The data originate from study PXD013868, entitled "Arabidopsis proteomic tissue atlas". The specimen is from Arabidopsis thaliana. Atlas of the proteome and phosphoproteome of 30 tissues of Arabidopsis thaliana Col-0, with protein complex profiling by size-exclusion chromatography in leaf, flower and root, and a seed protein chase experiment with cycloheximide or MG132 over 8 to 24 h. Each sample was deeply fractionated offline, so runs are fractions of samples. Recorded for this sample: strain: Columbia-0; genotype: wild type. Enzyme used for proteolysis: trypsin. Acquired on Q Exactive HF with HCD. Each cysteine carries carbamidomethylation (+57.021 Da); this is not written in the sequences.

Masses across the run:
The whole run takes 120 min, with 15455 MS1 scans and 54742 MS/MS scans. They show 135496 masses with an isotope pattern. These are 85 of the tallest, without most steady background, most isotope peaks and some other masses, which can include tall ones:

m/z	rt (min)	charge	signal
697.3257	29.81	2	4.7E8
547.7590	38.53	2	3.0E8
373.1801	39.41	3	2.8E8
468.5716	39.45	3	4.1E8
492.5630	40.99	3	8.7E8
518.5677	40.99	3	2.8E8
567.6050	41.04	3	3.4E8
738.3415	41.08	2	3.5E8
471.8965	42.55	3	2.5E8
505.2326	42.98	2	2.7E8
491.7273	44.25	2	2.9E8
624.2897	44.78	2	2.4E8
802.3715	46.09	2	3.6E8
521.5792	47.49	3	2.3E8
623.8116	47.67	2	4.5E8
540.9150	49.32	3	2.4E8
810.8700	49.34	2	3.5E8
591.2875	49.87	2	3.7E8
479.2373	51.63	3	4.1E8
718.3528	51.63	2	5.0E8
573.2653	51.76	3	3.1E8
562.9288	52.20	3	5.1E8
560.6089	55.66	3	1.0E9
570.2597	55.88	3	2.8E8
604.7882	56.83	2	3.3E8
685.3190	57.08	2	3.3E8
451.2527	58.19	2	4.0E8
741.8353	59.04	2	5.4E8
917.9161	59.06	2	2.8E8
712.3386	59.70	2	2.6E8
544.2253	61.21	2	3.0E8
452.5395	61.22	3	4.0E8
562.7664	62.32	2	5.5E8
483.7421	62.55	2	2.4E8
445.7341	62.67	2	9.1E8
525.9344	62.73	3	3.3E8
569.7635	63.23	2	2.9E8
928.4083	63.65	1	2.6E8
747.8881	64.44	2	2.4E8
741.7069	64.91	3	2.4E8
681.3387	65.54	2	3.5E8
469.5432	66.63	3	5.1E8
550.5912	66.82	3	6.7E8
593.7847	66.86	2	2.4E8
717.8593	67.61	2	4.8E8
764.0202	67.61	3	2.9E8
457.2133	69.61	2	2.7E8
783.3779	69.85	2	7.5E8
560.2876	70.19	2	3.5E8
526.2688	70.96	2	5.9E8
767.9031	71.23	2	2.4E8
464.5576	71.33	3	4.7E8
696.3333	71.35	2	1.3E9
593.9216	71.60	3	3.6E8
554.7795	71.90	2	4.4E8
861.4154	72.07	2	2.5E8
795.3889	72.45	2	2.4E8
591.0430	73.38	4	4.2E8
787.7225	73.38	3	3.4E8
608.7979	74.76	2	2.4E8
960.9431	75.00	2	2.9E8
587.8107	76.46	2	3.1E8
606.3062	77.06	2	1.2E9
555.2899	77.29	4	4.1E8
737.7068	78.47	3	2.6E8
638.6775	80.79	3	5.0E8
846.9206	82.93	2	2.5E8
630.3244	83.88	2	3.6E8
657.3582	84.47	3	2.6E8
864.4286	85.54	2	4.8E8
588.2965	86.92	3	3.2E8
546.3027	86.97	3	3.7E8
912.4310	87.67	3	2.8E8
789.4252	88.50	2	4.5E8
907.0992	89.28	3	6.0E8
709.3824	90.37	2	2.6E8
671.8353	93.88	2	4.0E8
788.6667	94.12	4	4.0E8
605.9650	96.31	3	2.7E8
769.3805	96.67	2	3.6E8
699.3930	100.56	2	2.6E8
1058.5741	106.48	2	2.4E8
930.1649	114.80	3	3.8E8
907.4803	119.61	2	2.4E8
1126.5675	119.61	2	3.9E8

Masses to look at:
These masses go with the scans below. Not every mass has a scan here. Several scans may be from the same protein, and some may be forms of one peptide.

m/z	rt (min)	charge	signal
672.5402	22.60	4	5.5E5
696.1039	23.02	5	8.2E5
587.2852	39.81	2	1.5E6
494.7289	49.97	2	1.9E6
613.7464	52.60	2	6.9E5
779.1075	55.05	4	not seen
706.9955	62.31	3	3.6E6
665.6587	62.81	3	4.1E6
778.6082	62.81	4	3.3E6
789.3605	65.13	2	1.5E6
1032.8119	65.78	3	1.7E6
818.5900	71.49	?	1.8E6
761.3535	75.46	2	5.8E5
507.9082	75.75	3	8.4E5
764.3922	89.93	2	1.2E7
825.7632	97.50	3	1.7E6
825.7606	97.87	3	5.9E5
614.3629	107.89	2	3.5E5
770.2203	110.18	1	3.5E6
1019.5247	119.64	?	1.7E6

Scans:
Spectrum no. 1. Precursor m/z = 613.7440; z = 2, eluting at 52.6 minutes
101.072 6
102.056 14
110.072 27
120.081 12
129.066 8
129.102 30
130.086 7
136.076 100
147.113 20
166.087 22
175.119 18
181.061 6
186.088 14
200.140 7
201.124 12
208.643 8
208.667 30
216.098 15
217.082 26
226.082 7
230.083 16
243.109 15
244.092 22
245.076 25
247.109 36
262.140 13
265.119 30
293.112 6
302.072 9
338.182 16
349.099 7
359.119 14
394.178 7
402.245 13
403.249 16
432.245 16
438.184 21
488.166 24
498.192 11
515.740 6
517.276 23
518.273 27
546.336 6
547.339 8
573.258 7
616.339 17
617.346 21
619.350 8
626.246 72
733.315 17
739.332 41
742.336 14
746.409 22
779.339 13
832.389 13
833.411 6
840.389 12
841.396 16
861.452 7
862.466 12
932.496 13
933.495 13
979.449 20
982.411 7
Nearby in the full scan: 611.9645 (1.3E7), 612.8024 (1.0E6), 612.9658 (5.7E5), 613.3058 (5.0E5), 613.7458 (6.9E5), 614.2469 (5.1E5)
Best match: DENEIGMCMK
How sure: 99%
Protein: Eukaryotic translation initiation factor 4G (EIF4G, Q76E23)
Peak labels: y5 at 626.25, y6 at 739.33, y1-H2O at 129.10, a2 at 217.08, b2 at 245.08, b4 at 488.17, y3 at 438.18, y1 at 147.11, Imm-E at 102.06, b3 at 359.12, y8 at 982.41, int. GMC at 349.10, y1-NH3 at 130.09

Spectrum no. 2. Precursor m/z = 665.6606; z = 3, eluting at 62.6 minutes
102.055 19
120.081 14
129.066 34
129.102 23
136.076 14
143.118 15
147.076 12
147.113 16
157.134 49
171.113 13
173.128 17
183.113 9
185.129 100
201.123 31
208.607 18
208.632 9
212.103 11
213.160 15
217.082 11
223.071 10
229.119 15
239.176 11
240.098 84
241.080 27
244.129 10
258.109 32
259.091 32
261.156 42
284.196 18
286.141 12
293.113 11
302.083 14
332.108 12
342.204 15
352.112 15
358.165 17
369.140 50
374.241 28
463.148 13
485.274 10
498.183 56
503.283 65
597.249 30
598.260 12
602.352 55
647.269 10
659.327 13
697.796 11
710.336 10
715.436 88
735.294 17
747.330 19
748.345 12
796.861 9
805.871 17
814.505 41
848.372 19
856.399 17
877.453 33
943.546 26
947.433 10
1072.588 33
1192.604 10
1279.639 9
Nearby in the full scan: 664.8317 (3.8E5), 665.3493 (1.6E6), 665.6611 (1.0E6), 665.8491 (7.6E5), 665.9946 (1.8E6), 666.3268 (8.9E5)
Best match: LAVTDDTSSDLPHSTHVLS
How sure: 90%
Protein: Eukaryotic translation initiation factor 4G (EIF4G, Q76E23)
Peak labels: b2 at 185.13, a2 at 157.13, y8 at 877.45, y2-H2O at 201.12, b3 at 284.20, y16++ at 856.40, y15++ at 805.87, y14++ at 748.35, y11 at 1192.60, y15-H2O++ at 796.86, y12 at 1279.64

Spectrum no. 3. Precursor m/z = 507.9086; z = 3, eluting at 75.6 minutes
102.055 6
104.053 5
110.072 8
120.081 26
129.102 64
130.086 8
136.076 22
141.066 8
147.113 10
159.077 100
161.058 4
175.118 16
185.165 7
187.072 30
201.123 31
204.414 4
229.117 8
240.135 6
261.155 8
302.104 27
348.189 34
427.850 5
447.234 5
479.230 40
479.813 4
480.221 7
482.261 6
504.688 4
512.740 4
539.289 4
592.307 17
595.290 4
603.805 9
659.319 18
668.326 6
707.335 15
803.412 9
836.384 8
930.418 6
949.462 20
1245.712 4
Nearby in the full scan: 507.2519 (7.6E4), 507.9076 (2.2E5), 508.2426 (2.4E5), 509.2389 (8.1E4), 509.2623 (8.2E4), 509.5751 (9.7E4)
Best match: DAEEKLEDLMSNK
How sure: 99%
Protein: SLH domain-containing protein (AN1_LOCUS23128, A0A654G3J9)
Peak labels: a2 at 159.08, y1-H2O at 129.10, y4 at 479.23, y3 at 348.19, int. DL-CO at 201.12, b2 at 187.07, y8 at 949.46, y11-H2O++ at 659.32, y5 at 592.31, y6 at 707.34, y1 at 147.11, y10++ at 603.81, int. DL at 229.12, y2 at 261.16, y7 at 836.38, y1-NH3 at 130.09, y11++ at 668.33, Imm-E at 102.06, b8 at 930.42, Imm-M at 104.05, y10-NH3++ at 595.29, y9++ at 539.29

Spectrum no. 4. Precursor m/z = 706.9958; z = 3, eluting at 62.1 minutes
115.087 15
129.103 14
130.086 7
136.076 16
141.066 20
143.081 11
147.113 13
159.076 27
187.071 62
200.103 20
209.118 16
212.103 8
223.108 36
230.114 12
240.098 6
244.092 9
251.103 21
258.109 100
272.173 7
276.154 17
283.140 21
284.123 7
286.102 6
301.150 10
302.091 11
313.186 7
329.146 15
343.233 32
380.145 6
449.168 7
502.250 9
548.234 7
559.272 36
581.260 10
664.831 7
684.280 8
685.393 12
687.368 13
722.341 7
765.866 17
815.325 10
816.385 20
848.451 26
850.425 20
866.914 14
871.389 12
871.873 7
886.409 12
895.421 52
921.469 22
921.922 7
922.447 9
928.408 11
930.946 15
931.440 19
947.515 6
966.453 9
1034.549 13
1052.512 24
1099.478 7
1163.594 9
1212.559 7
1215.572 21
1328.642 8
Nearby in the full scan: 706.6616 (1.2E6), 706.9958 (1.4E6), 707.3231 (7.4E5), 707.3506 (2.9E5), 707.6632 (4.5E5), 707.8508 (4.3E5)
Best match: ADAAGTTSDLYMAYKGPEEK with an M+1 precursor
How sure: 99%
Protein: Eukaryotic translation initiation factor 4G (EIF4G, Q76E23)
Peak labels: b3 at 258.11, b2 at 187.07, y16++ at 895.42, y5 at 559.27, a2 at 159.08, y9 at 1052.51, y8 at 921.47, y10 at 1215.57, y7 at 850.43, y14++ at 816.39, int. AAG at 200.10, y2 at 276.15, y13++ at 765.87, Imm-Y at 136.08, b4 at 329.15, int. AA-CO at 115.09, y17++ at 930.95, y1-H2O at 129.10, y15++ at 866.91, y1 at 147.11, y6 at 687.37, a3 at 230.11, y16-H2O++ at 886.41, int. AA at 143.08, a4 at 301.15, y4 at 502.25, y18++ at 966.45, y11 at 1328.64, y11++ at 664.83, y12++ at 722.34, int. GPE at 284.12, b18++ at 921.92, y1-NH3 at 130.09, b3-H2O at 240.10

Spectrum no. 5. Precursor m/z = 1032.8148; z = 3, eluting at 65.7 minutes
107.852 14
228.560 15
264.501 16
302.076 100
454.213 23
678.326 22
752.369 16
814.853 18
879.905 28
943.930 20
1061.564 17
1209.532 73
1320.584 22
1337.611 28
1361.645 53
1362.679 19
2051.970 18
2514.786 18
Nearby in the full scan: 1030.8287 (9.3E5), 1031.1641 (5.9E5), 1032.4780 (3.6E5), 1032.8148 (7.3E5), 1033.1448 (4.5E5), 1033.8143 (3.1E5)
Best match: KQEMHSLTSQQESMIQSSDEISSDEIK with an M+1 precursor
How sure: 60%
Other contenders: another sequence or form (40%)
Protein: SLH domain-containing protein (AN1_LOCUS23128, A0A654G3J9), if the peptide is right
Peak labels: y11 at 1209.53, b15++ at 879.91, y12 at 1337.61, y6 at 678.33, y12-NH3 at 1320.58, b16++ at 943.93, b14-NH3++ at 814.85

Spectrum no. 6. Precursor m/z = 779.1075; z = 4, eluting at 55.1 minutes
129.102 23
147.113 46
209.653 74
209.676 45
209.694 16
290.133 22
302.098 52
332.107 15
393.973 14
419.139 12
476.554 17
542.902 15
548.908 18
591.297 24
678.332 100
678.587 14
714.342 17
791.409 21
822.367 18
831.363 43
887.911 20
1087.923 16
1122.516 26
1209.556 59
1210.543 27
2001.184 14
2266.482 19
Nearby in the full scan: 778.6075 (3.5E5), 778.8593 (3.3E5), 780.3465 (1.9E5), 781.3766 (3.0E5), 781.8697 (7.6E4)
Best match: KQEMHSLTSQQESM(ox)IQSSDEISSDEIK with an M+2 precursor
How sure: 75%
Other contenders: KQEM(ox)HSLTSQQESMIQSSDEISSDEIK with an M+2 precursor (15%)
Protein: SLH domain-containing protein (AN1_LOCUS23128, A0A654G3J9)
Peak labels under the best match: y6 at 678.33, y11 at 1209.56, y1 at 147.11, b14++ at 831.36, y10 at 1122.52, y5 at 591.30, y1-H2O at 129.10, y7 at 791.41, b15++ at 887.91, b14-H2O++ at 822.37, b12++ at 714.34, b12+++ at 476.55, int. SDE at 332.11, int. SSDE at 419.14

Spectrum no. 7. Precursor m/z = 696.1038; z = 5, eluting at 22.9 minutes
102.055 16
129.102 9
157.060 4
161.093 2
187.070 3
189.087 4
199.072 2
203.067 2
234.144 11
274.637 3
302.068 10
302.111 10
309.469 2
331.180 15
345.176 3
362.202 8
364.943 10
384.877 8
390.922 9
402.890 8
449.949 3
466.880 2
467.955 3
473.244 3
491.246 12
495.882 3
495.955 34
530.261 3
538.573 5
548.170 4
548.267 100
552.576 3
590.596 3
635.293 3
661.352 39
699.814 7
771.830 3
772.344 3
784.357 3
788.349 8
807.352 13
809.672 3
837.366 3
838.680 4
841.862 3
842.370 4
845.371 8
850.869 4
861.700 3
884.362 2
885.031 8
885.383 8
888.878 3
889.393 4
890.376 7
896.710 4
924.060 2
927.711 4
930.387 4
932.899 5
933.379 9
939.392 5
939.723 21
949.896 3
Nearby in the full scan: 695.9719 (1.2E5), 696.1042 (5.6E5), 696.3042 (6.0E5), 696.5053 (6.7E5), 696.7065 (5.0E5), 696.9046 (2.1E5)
Best match: SDEKSDKLDNHESGASSNGNSHESSSELGEQSK
How sure: 90%
Protein: Suppressor of RPS4-RLD 1 (SRFR1, F4JS25)
Peak labels: y5 at 548.27, y6 at 661.35, Imm-E at 102.06, y6++ at 331.18, b15++ at 807.35, y4 at 491.25, y2 at 234.14, y1-H2O at 129.10, y15++ at 788.35, y16++ at 845.37, b17-H2O++ at 885.38, y3 at 362.20, b12++ at 699.81, b27+++ at 939.39, b15+++ at 538.57, b16-NH3++ at 842.37, b16++ at 850.87, y3-NH3 at 345.18, b16-H2O++ at 841.86, y17++ at 888.88, y5-H2O at 530.26, b7-H2O at 772.34, b13+++ at 495.88, b14++ at 771.83, y5++ at 274.64, y4-H2O at 473.24, int. GE at 187.07, b11++ at 635.29, b12+++ at 466.88, b2 at 203.07

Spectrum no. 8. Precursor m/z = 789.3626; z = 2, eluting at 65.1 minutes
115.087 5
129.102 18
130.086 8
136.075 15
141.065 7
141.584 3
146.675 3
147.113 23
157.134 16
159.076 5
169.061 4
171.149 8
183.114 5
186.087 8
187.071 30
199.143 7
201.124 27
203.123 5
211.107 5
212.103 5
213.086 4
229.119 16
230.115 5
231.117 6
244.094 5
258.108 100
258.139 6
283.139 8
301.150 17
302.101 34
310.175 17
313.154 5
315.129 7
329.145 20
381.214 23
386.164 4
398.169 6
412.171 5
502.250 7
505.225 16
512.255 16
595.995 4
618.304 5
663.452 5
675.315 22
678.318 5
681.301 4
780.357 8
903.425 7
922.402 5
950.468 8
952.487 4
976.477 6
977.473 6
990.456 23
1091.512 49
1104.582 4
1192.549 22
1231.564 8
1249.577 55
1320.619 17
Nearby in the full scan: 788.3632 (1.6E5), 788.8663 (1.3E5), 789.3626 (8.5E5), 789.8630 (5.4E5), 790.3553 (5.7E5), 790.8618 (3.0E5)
Best match: ADAAGTTSDLYMAYK
How sure: 99%
Protein: Eukaryotic translation initiation factor 4G (EIF4G, Q76E23)
Peak labels: b3 at 258.11, y11 at 1249.58, y9 at 1091.51, b2 at 187.07, int. DL-CO at 201.12, y1 at 147.11, y3 at 381.21, y8 at 990.46, y5 at 675.32, y10 at 1192.55, b4 at 329.15, y1-H2O at 129.10, a4 at 301.15, y12 at 1320.62, y2 at 310.18, int. DL at 229.12, y4 at 512.26, Imm-Y at 136.08, precursor-H2O++ at 780.36, y1-NH3 at 130.09, y11-H2O at 1231.56, int. DAAG at 315.13, y7 at 903.43, a3 at 230.12, a2 at 159.08, b5 at 386.16, b2-H2O at 169.06

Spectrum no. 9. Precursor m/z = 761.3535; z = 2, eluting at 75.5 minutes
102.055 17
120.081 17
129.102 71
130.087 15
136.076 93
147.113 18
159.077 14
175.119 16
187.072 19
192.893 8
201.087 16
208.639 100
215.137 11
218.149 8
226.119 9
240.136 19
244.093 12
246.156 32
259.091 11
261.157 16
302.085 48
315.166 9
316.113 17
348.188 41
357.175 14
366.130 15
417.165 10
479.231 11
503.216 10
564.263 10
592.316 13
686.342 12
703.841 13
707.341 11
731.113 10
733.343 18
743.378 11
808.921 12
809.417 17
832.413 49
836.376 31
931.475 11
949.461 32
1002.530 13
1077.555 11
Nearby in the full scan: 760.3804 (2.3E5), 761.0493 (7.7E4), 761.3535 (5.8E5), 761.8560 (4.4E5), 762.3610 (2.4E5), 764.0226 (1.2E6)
The same neutral mass as scan 3, in a different charge state and at about the same time. Shared peaks include scan 3's y1, y2, y3, y4, y5, y6, y7 and y8.
Best match: DAEEKLEDLMSNK
How sure: 90%
Protein: SLH domain-containing protein (AN1_LOCUS23128, A0A654G3J9)
Peak labels: y1-H2O at 129.10, y3 at 348.19, y8 at 949.46, y7 at 836.38, b2 at 187.07, y1 at 147.11, Imm-E at 102.06, b3 at 316.11, y2 at 261.16, y1-NH3 at 130.09, a2 at 159.08, y12++ at 703.84, y5 at 592.32, b6 at 686.34, y9 at 1077.56, y4 at 479.23, y6 at 707.34

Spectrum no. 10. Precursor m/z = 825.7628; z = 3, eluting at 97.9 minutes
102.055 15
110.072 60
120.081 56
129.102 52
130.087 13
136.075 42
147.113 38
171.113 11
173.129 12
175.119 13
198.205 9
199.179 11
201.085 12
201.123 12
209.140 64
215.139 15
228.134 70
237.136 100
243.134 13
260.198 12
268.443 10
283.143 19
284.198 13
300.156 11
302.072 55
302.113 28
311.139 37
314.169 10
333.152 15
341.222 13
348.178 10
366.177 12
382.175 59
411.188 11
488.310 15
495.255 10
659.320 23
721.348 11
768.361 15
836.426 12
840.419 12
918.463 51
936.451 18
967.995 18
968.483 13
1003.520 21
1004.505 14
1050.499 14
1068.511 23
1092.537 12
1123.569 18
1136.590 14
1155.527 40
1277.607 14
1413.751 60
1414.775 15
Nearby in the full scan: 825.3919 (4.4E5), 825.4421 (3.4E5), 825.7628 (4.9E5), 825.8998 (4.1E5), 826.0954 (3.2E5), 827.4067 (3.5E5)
Best match: LNLEAVGVELDQAGAVKVDEYSR
How sure: 90%
Protein: Glutathione reductase, cytosolic (At3g24170, P48641)
Peak labels: b2 at 228.13, y17++ at 918.46, Imm-Y at 136.08, y19++ at 1003.52, y18++ at 968.00, y10 at 1123.57, Imm-E at 102.06, y6 at 768.36, b11-NH3 at 1136.59, b3 at 341.22, y1 at 175.12, y15++ at 840.42, int. EAV at 300.16, int. LEA at 314.17

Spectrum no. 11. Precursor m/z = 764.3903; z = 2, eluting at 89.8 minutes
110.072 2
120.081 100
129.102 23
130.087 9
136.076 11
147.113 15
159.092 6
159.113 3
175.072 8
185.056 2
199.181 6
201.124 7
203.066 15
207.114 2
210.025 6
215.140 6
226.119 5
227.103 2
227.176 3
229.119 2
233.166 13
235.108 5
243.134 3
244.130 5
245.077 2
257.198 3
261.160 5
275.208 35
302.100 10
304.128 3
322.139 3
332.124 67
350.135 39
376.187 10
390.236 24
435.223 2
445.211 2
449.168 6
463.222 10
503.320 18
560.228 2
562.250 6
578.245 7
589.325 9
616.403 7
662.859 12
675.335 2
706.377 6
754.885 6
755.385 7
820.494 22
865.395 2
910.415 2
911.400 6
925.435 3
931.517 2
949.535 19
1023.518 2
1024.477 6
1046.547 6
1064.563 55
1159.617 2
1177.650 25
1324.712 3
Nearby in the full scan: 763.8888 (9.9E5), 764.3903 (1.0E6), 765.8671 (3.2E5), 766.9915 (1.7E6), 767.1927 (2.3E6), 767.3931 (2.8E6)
Best match: no peptide assigned

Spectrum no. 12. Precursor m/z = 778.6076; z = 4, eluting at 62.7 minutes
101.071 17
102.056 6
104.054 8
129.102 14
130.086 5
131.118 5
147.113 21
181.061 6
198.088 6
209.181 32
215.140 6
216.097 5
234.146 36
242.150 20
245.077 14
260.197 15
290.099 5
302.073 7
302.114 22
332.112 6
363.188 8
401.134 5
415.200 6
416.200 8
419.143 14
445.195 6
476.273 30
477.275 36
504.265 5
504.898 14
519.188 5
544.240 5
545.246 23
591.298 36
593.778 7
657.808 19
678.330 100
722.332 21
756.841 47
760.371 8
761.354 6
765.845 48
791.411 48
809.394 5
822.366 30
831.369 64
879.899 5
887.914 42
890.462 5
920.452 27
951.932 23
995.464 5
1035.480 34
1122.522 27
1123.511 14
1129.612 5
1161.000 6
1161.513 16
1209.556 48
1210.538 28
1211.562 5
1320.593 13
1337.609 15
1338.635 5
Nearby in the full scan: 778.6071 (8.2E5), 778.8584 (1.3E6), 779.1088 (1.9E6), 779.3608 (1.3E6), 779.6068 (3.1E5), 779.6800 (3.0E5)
Best match: KQEM(ox)HSLTSQQESMIQSSDEISSDEIK
How sure: 99%
Protein: SLH domain-containing protein (AN1_LOCUS23128, A0A654G3J9)
Peak labels: y6 at 678.33, b14++ at 831.37, y7 at 791.41, b13++ at 765.85, y11 at 1209.56, b13-H2O++ at 756.84, b15++ at 887.91, y5 at 591.30, y9 at 1035.48, b14-H2O++ at 822.37, y8 at 920.45, y10 at 1122.52, b16++ at 951.93, y1 at 147.11, b12++ at 722.33, int. IQ at 242.15, b11++ at 657.81, Imm-Q at 101.07, y12 at 1337.61, y2 at 260.20, y1-H2O at 129.10, int. DE at 245.08, int. SSDE at 419.14, y12-NH3 at 1320.59, Imm-M at 104.05, b10++ at 593.78, b20++ at 1161.00, int. SDEI at 445.20, Imm-E at 102.06, int. LT at 215.14, int. SQ-H2O at 198.09, y1-NH3 at 130.09, int. SSD at 290.10, y4 at 504.27, int. SQ at 216.10, b17++ at 995.46

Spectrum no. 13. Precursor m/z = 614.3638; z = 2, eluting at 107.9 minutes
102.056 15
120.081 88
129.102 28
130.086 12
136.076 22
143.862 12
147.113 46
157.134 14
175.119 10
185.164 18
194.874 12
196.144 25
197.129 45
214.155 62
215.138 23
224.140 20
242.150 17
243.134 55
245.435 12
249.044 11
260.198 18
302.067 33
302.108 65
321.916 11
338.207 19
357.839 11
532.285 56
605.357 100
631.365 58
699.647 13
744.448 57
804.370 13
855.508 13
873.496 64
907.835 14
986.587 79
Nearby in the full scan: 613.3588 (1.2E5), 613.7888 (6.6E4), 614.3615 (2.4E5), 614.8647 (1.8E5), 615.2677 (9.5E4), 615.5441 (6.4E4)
Best match: QLLELEELLK
How sure: 99%
Protein: Suppressor of RPS4-RLD 1 (SRFR1, F4JS25)
Peak labels: precursor-H2O++ at 605.36, y8 at 986.59, y7 at 873.50, a2 at 214.16, y5 at 631.37, y6 at 744.45, int. LE at 243.13, y1 at 147.11, y1-H2O at 129.10, int. LE-CO at 215.14, b2-H2O at 224.14, b3-NH3 at 338.21, y2 at 260.20, b2 at 242.15, Imm-E at 102.06, y1-NH3 at 130.09

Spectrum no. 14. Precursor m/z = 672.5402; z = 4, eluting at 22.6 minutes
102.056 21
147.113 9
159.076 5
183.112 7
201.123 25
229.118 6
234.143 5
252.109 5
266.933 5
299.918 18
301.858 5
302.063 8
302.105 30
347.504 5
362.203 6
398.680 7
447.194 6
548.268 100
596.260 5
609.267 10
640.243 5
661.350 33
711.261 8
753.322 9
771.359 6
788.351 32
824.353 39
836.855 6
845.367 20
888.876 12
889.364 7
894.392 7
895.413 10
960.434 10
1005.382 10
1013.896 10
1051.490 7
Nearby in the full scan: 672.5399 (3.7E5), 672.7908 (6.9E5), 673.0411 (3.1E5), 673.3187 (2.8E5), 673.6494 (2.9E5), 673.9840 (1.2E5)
Relative to scan 7, this peptide measures about 789.35 Da lighter. The peaks in common include scan 7's y2, y3, y5, y6, y15++, y16++ and y17++.
Best match: LDNHESGASSNGNSHESSSELGEQSK
How sure: 99%
Protein: Suppressor of RPS4-RLD 1 (SRFR1, F4JS25)
Peak labels: y5 at 548.27, b8 at 824.35, y6 at 661.35, y15++ at 788.35, a2 at 201.12, Imm-E at 102.06, y16++ at 845.37, y17++ at 888.88, b20-NH3++ at 1005.38, b5 at 609.27, b20++ at 1013.90, y1 at 147.11, b7 at 753.32, y10 at 1051.49, y3 at 362.20, b2 at 229.12, b9-H2O++ at 447.19, y16-NH3++ at 836.86, int. NH at 252.11, y2 at 234.14, int. AS at 159.08

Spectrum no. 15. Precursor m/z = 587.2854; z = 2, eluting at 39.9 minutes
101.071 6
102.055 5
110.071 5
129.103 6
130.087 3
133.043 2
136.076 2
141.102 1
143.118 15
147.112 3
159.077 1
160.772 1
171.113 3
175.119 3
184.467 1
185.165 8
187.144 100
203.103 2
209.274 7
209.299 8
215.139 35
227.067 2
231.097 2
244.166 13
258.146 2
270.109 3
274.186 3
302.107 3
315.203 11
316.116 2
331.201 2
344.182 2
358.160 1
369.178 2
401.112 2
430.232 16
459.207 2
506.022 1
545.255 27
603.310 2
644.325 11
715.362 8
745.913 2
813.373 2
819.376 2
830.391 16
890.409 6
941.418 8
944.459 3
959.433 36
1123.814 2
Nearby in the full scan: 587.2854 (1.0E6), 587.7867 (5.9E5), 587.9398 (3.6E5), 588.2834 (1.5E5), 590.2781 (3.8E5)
Best match: TLEDAVN(deam)DAPK
How sure: 99%
Protein: Eukaryotic translation initiation factor 4G (EIF4G, Q76E23)
Peak labels: a2 at 187.14, y9 at 959.43, b2 at 215.14, y5 at 545.26, y4 at 430.23, y8 at 830.39, int. AV-CO at 143.12, y2 at 244.17, y6 at 644.33, y3 at 315.20, y7 at 715.36, y9-H2O at 941.42, y1-H2O at 129.10, Imm-E at 102.06, y1 at 147.11, y1-NH3 at 130.09, int. AV at 171.11, b3 at 344.18, int. EDA at 316.12, b4 at 459.21, int. LED at 358.16

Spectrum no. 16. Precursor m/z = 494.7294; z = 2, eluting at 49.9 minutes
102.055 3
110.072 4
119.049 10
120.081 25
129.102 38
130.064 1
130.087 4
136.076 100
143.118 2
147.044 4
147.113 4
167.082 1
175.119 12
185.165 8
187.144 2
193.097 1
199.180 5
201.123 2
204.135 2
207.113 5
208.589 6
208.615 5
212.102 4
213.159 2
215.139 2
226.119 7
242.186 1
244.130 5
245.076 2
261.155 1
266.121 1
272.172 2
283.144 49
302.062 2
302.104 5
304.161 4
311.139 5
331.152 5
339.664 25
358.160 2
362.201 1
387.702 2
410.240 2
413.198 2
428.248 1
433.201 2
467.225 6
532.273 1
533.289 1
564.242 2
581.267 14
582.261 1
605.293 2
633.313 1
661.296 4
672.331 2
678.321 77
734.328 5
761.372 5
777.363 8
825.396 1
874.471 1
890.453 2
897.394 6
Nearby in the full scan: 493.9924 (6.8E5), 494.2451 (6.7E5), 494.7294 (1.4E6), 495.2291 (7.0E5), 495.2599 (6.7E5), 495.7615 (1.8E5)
Best match: YFPNYER
How sure: 99%
Protein: Suppressor of RPS4-RLD 1 (SRFR1, F4JS25)
Peak labels: Imm-Y at 136.08, y5 at 678.32, a2 at 283.14, y5++ at 339.66, Imm-F at 120.08, y4 at 581.27, y1 at 175.12, y3 at 467.23, b2 at 311.14, y5-NH3++ at 331.15, int. PN at 212.10, y5-NH3 at 661.30, y2 at 304.16, Imm-E at 102.06, y4-NH3 at 564.24, y6++ at 413.20, y6 at 825.40

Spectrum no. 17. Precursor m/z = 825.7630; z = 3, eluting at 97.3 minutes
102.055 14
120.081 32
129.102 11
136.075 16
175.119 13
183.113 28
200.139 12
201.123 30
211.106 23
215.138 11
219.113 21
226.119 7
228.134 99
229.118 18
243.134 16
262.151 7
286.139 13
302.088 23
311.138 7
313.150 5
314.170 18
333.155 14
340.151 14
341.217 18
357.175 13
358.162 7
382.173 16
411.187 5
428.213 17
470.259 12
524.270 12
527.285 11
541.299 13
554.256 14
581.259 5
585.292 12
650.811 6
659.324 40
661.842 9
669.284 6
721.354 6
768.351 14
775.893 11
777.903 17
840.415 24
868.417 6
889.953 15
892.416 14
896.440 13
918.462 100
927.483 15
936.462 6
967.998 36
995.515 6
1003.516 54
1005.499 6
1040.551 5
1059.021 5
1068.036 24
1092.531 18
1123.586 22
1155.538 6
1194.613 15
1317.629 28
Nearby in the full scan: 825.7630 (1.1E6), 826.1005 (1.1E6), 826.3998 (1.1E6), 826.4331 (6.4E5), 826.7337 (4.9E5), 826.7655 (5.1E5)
Same precursor as scan 10. Recurring here: scan 10's b3, y1, y6, y10, y15++, y17++, y18++ and y19++.
Best match: LNLEAVGVELDQAGAVKVDEYSR
How sure: 99%
Protein: Glutathione reductase, cytosolic (At3g24170, P48641)
Peak labels: y17++ at 918.46, b2 at 228.13, y19++ at 1003.52, y18++ at 968.00, int. VE-CO at 201.12, y15++ at 840.42, y20++ at 1068.04, b2-NH3 at 211.11, y10 at 1123.59, b3 at 341.22, int. VE at 229.12, int. LEA at 314.17, int. NLEA at 428.21, Imm-Y at 136.08, int. LE at 243.13, y16++ at 889.95, y11 at 1194.61, y4 at 554.26, int. ELD-H2O at 340.15, Imm-E at 102.06, y6 at 768.35, int. NLE at 357.18, b5 at 541.30, y1 at 175.12, int. GVE at 286.14, y7 at 896.44, b4 at 470.26, b5-NH3 at 524.27, a2 at 200.14, int. LE-CO at 215.14, y14++ at 775.89, y12++ at 661.84, int. ELD at 358.16, y2 at 262.15, y5 at 669.28, y8 at 995.52, y20-H2O++ at 1059.02

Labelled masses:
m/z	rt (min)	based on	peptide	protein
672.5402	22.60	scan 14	LDNHESGASSNGNSHESSSELGEQSK	SRFR1
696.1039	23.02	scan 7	SDEKSDKLDNHESGASSNGNSHESSSELGEQSK	SRFR1
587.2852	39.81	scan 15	TLEDAVN(deam)DAPK	EIF4G
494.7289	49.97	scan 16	YFPNYER	SRFR1
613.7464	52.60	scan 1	DENEIGMCMK	EIF4G
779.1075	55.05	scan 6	KQEMHSLTSQQESM(ox)IQSSDEISSDEIK with an M+2 precursor (site uncertain)	SLH domain-containing protein (A0A654G3J9)
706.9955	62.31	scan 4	ADAAGTTSDLYMAYKGPEEK with an M+1 precursor	EIF4G
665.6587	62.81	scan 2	LAVTDDTSSDLPHSTHVLS	EIF4G
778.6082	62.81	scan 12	KQEM(ox)HSLTSQQESMIQSSDEISSDEIK	SLH domain-containing protein (A0A654G3J9)
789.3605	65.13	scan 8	ADAAGTTSDLYMAYK	EIF4G
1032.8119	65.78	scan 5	KQEMHSLTSQQESMIQSSDEISSDEIK with an M+1 precursor (uncertain)	SLH domain-containing protein (A0A654G3J9), if the peptide is right
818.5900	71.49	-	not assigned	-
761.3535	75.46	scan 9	DAEEKLEDLMSNK	SLH domain-containing protein (A0A654G3J9)
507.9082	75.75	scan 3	DAEEKLEDLMSNK	SLH domain-containing protein (A0A654G3J9)
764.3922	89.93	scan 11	not assigned	-
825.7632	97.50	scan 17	LNLEAVGVELDQAGAVKVDEYSR	At3g24170
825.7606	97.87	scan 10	LNLEAVGVELDQAGAVKVDEYSR	At3g24170
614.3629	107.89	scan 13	QLLELEELLK	SRFR1
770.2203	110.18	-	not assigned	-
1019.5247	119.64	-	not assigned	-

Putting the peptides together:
- Scans 1, 2, 4, 8 and 15: 5 peptides of Eukaryotic translation initiation factor 4G (EIF4G, Q76E23). These scans cover residues 767-785, 823-842, 1556-1565 and 1625-1635 of its 1727 residues.
- Scans 3, 6, 9 and 12: 2 peptides of SLH domain-containing protein (AN1_LOCUS23128, A0A654G3J9). These scans cover residues 122-148 and 730-742 of its 946 residues. Scan 5 may belong here too.
- Scans 7, 13, 14 and 16: 4 peptides of Suppressor of RPS4-RLD 1 (SRFR1, F4JS25). These scans cover residues 112-121, 150-182 and 810-816 of its 1052 residues.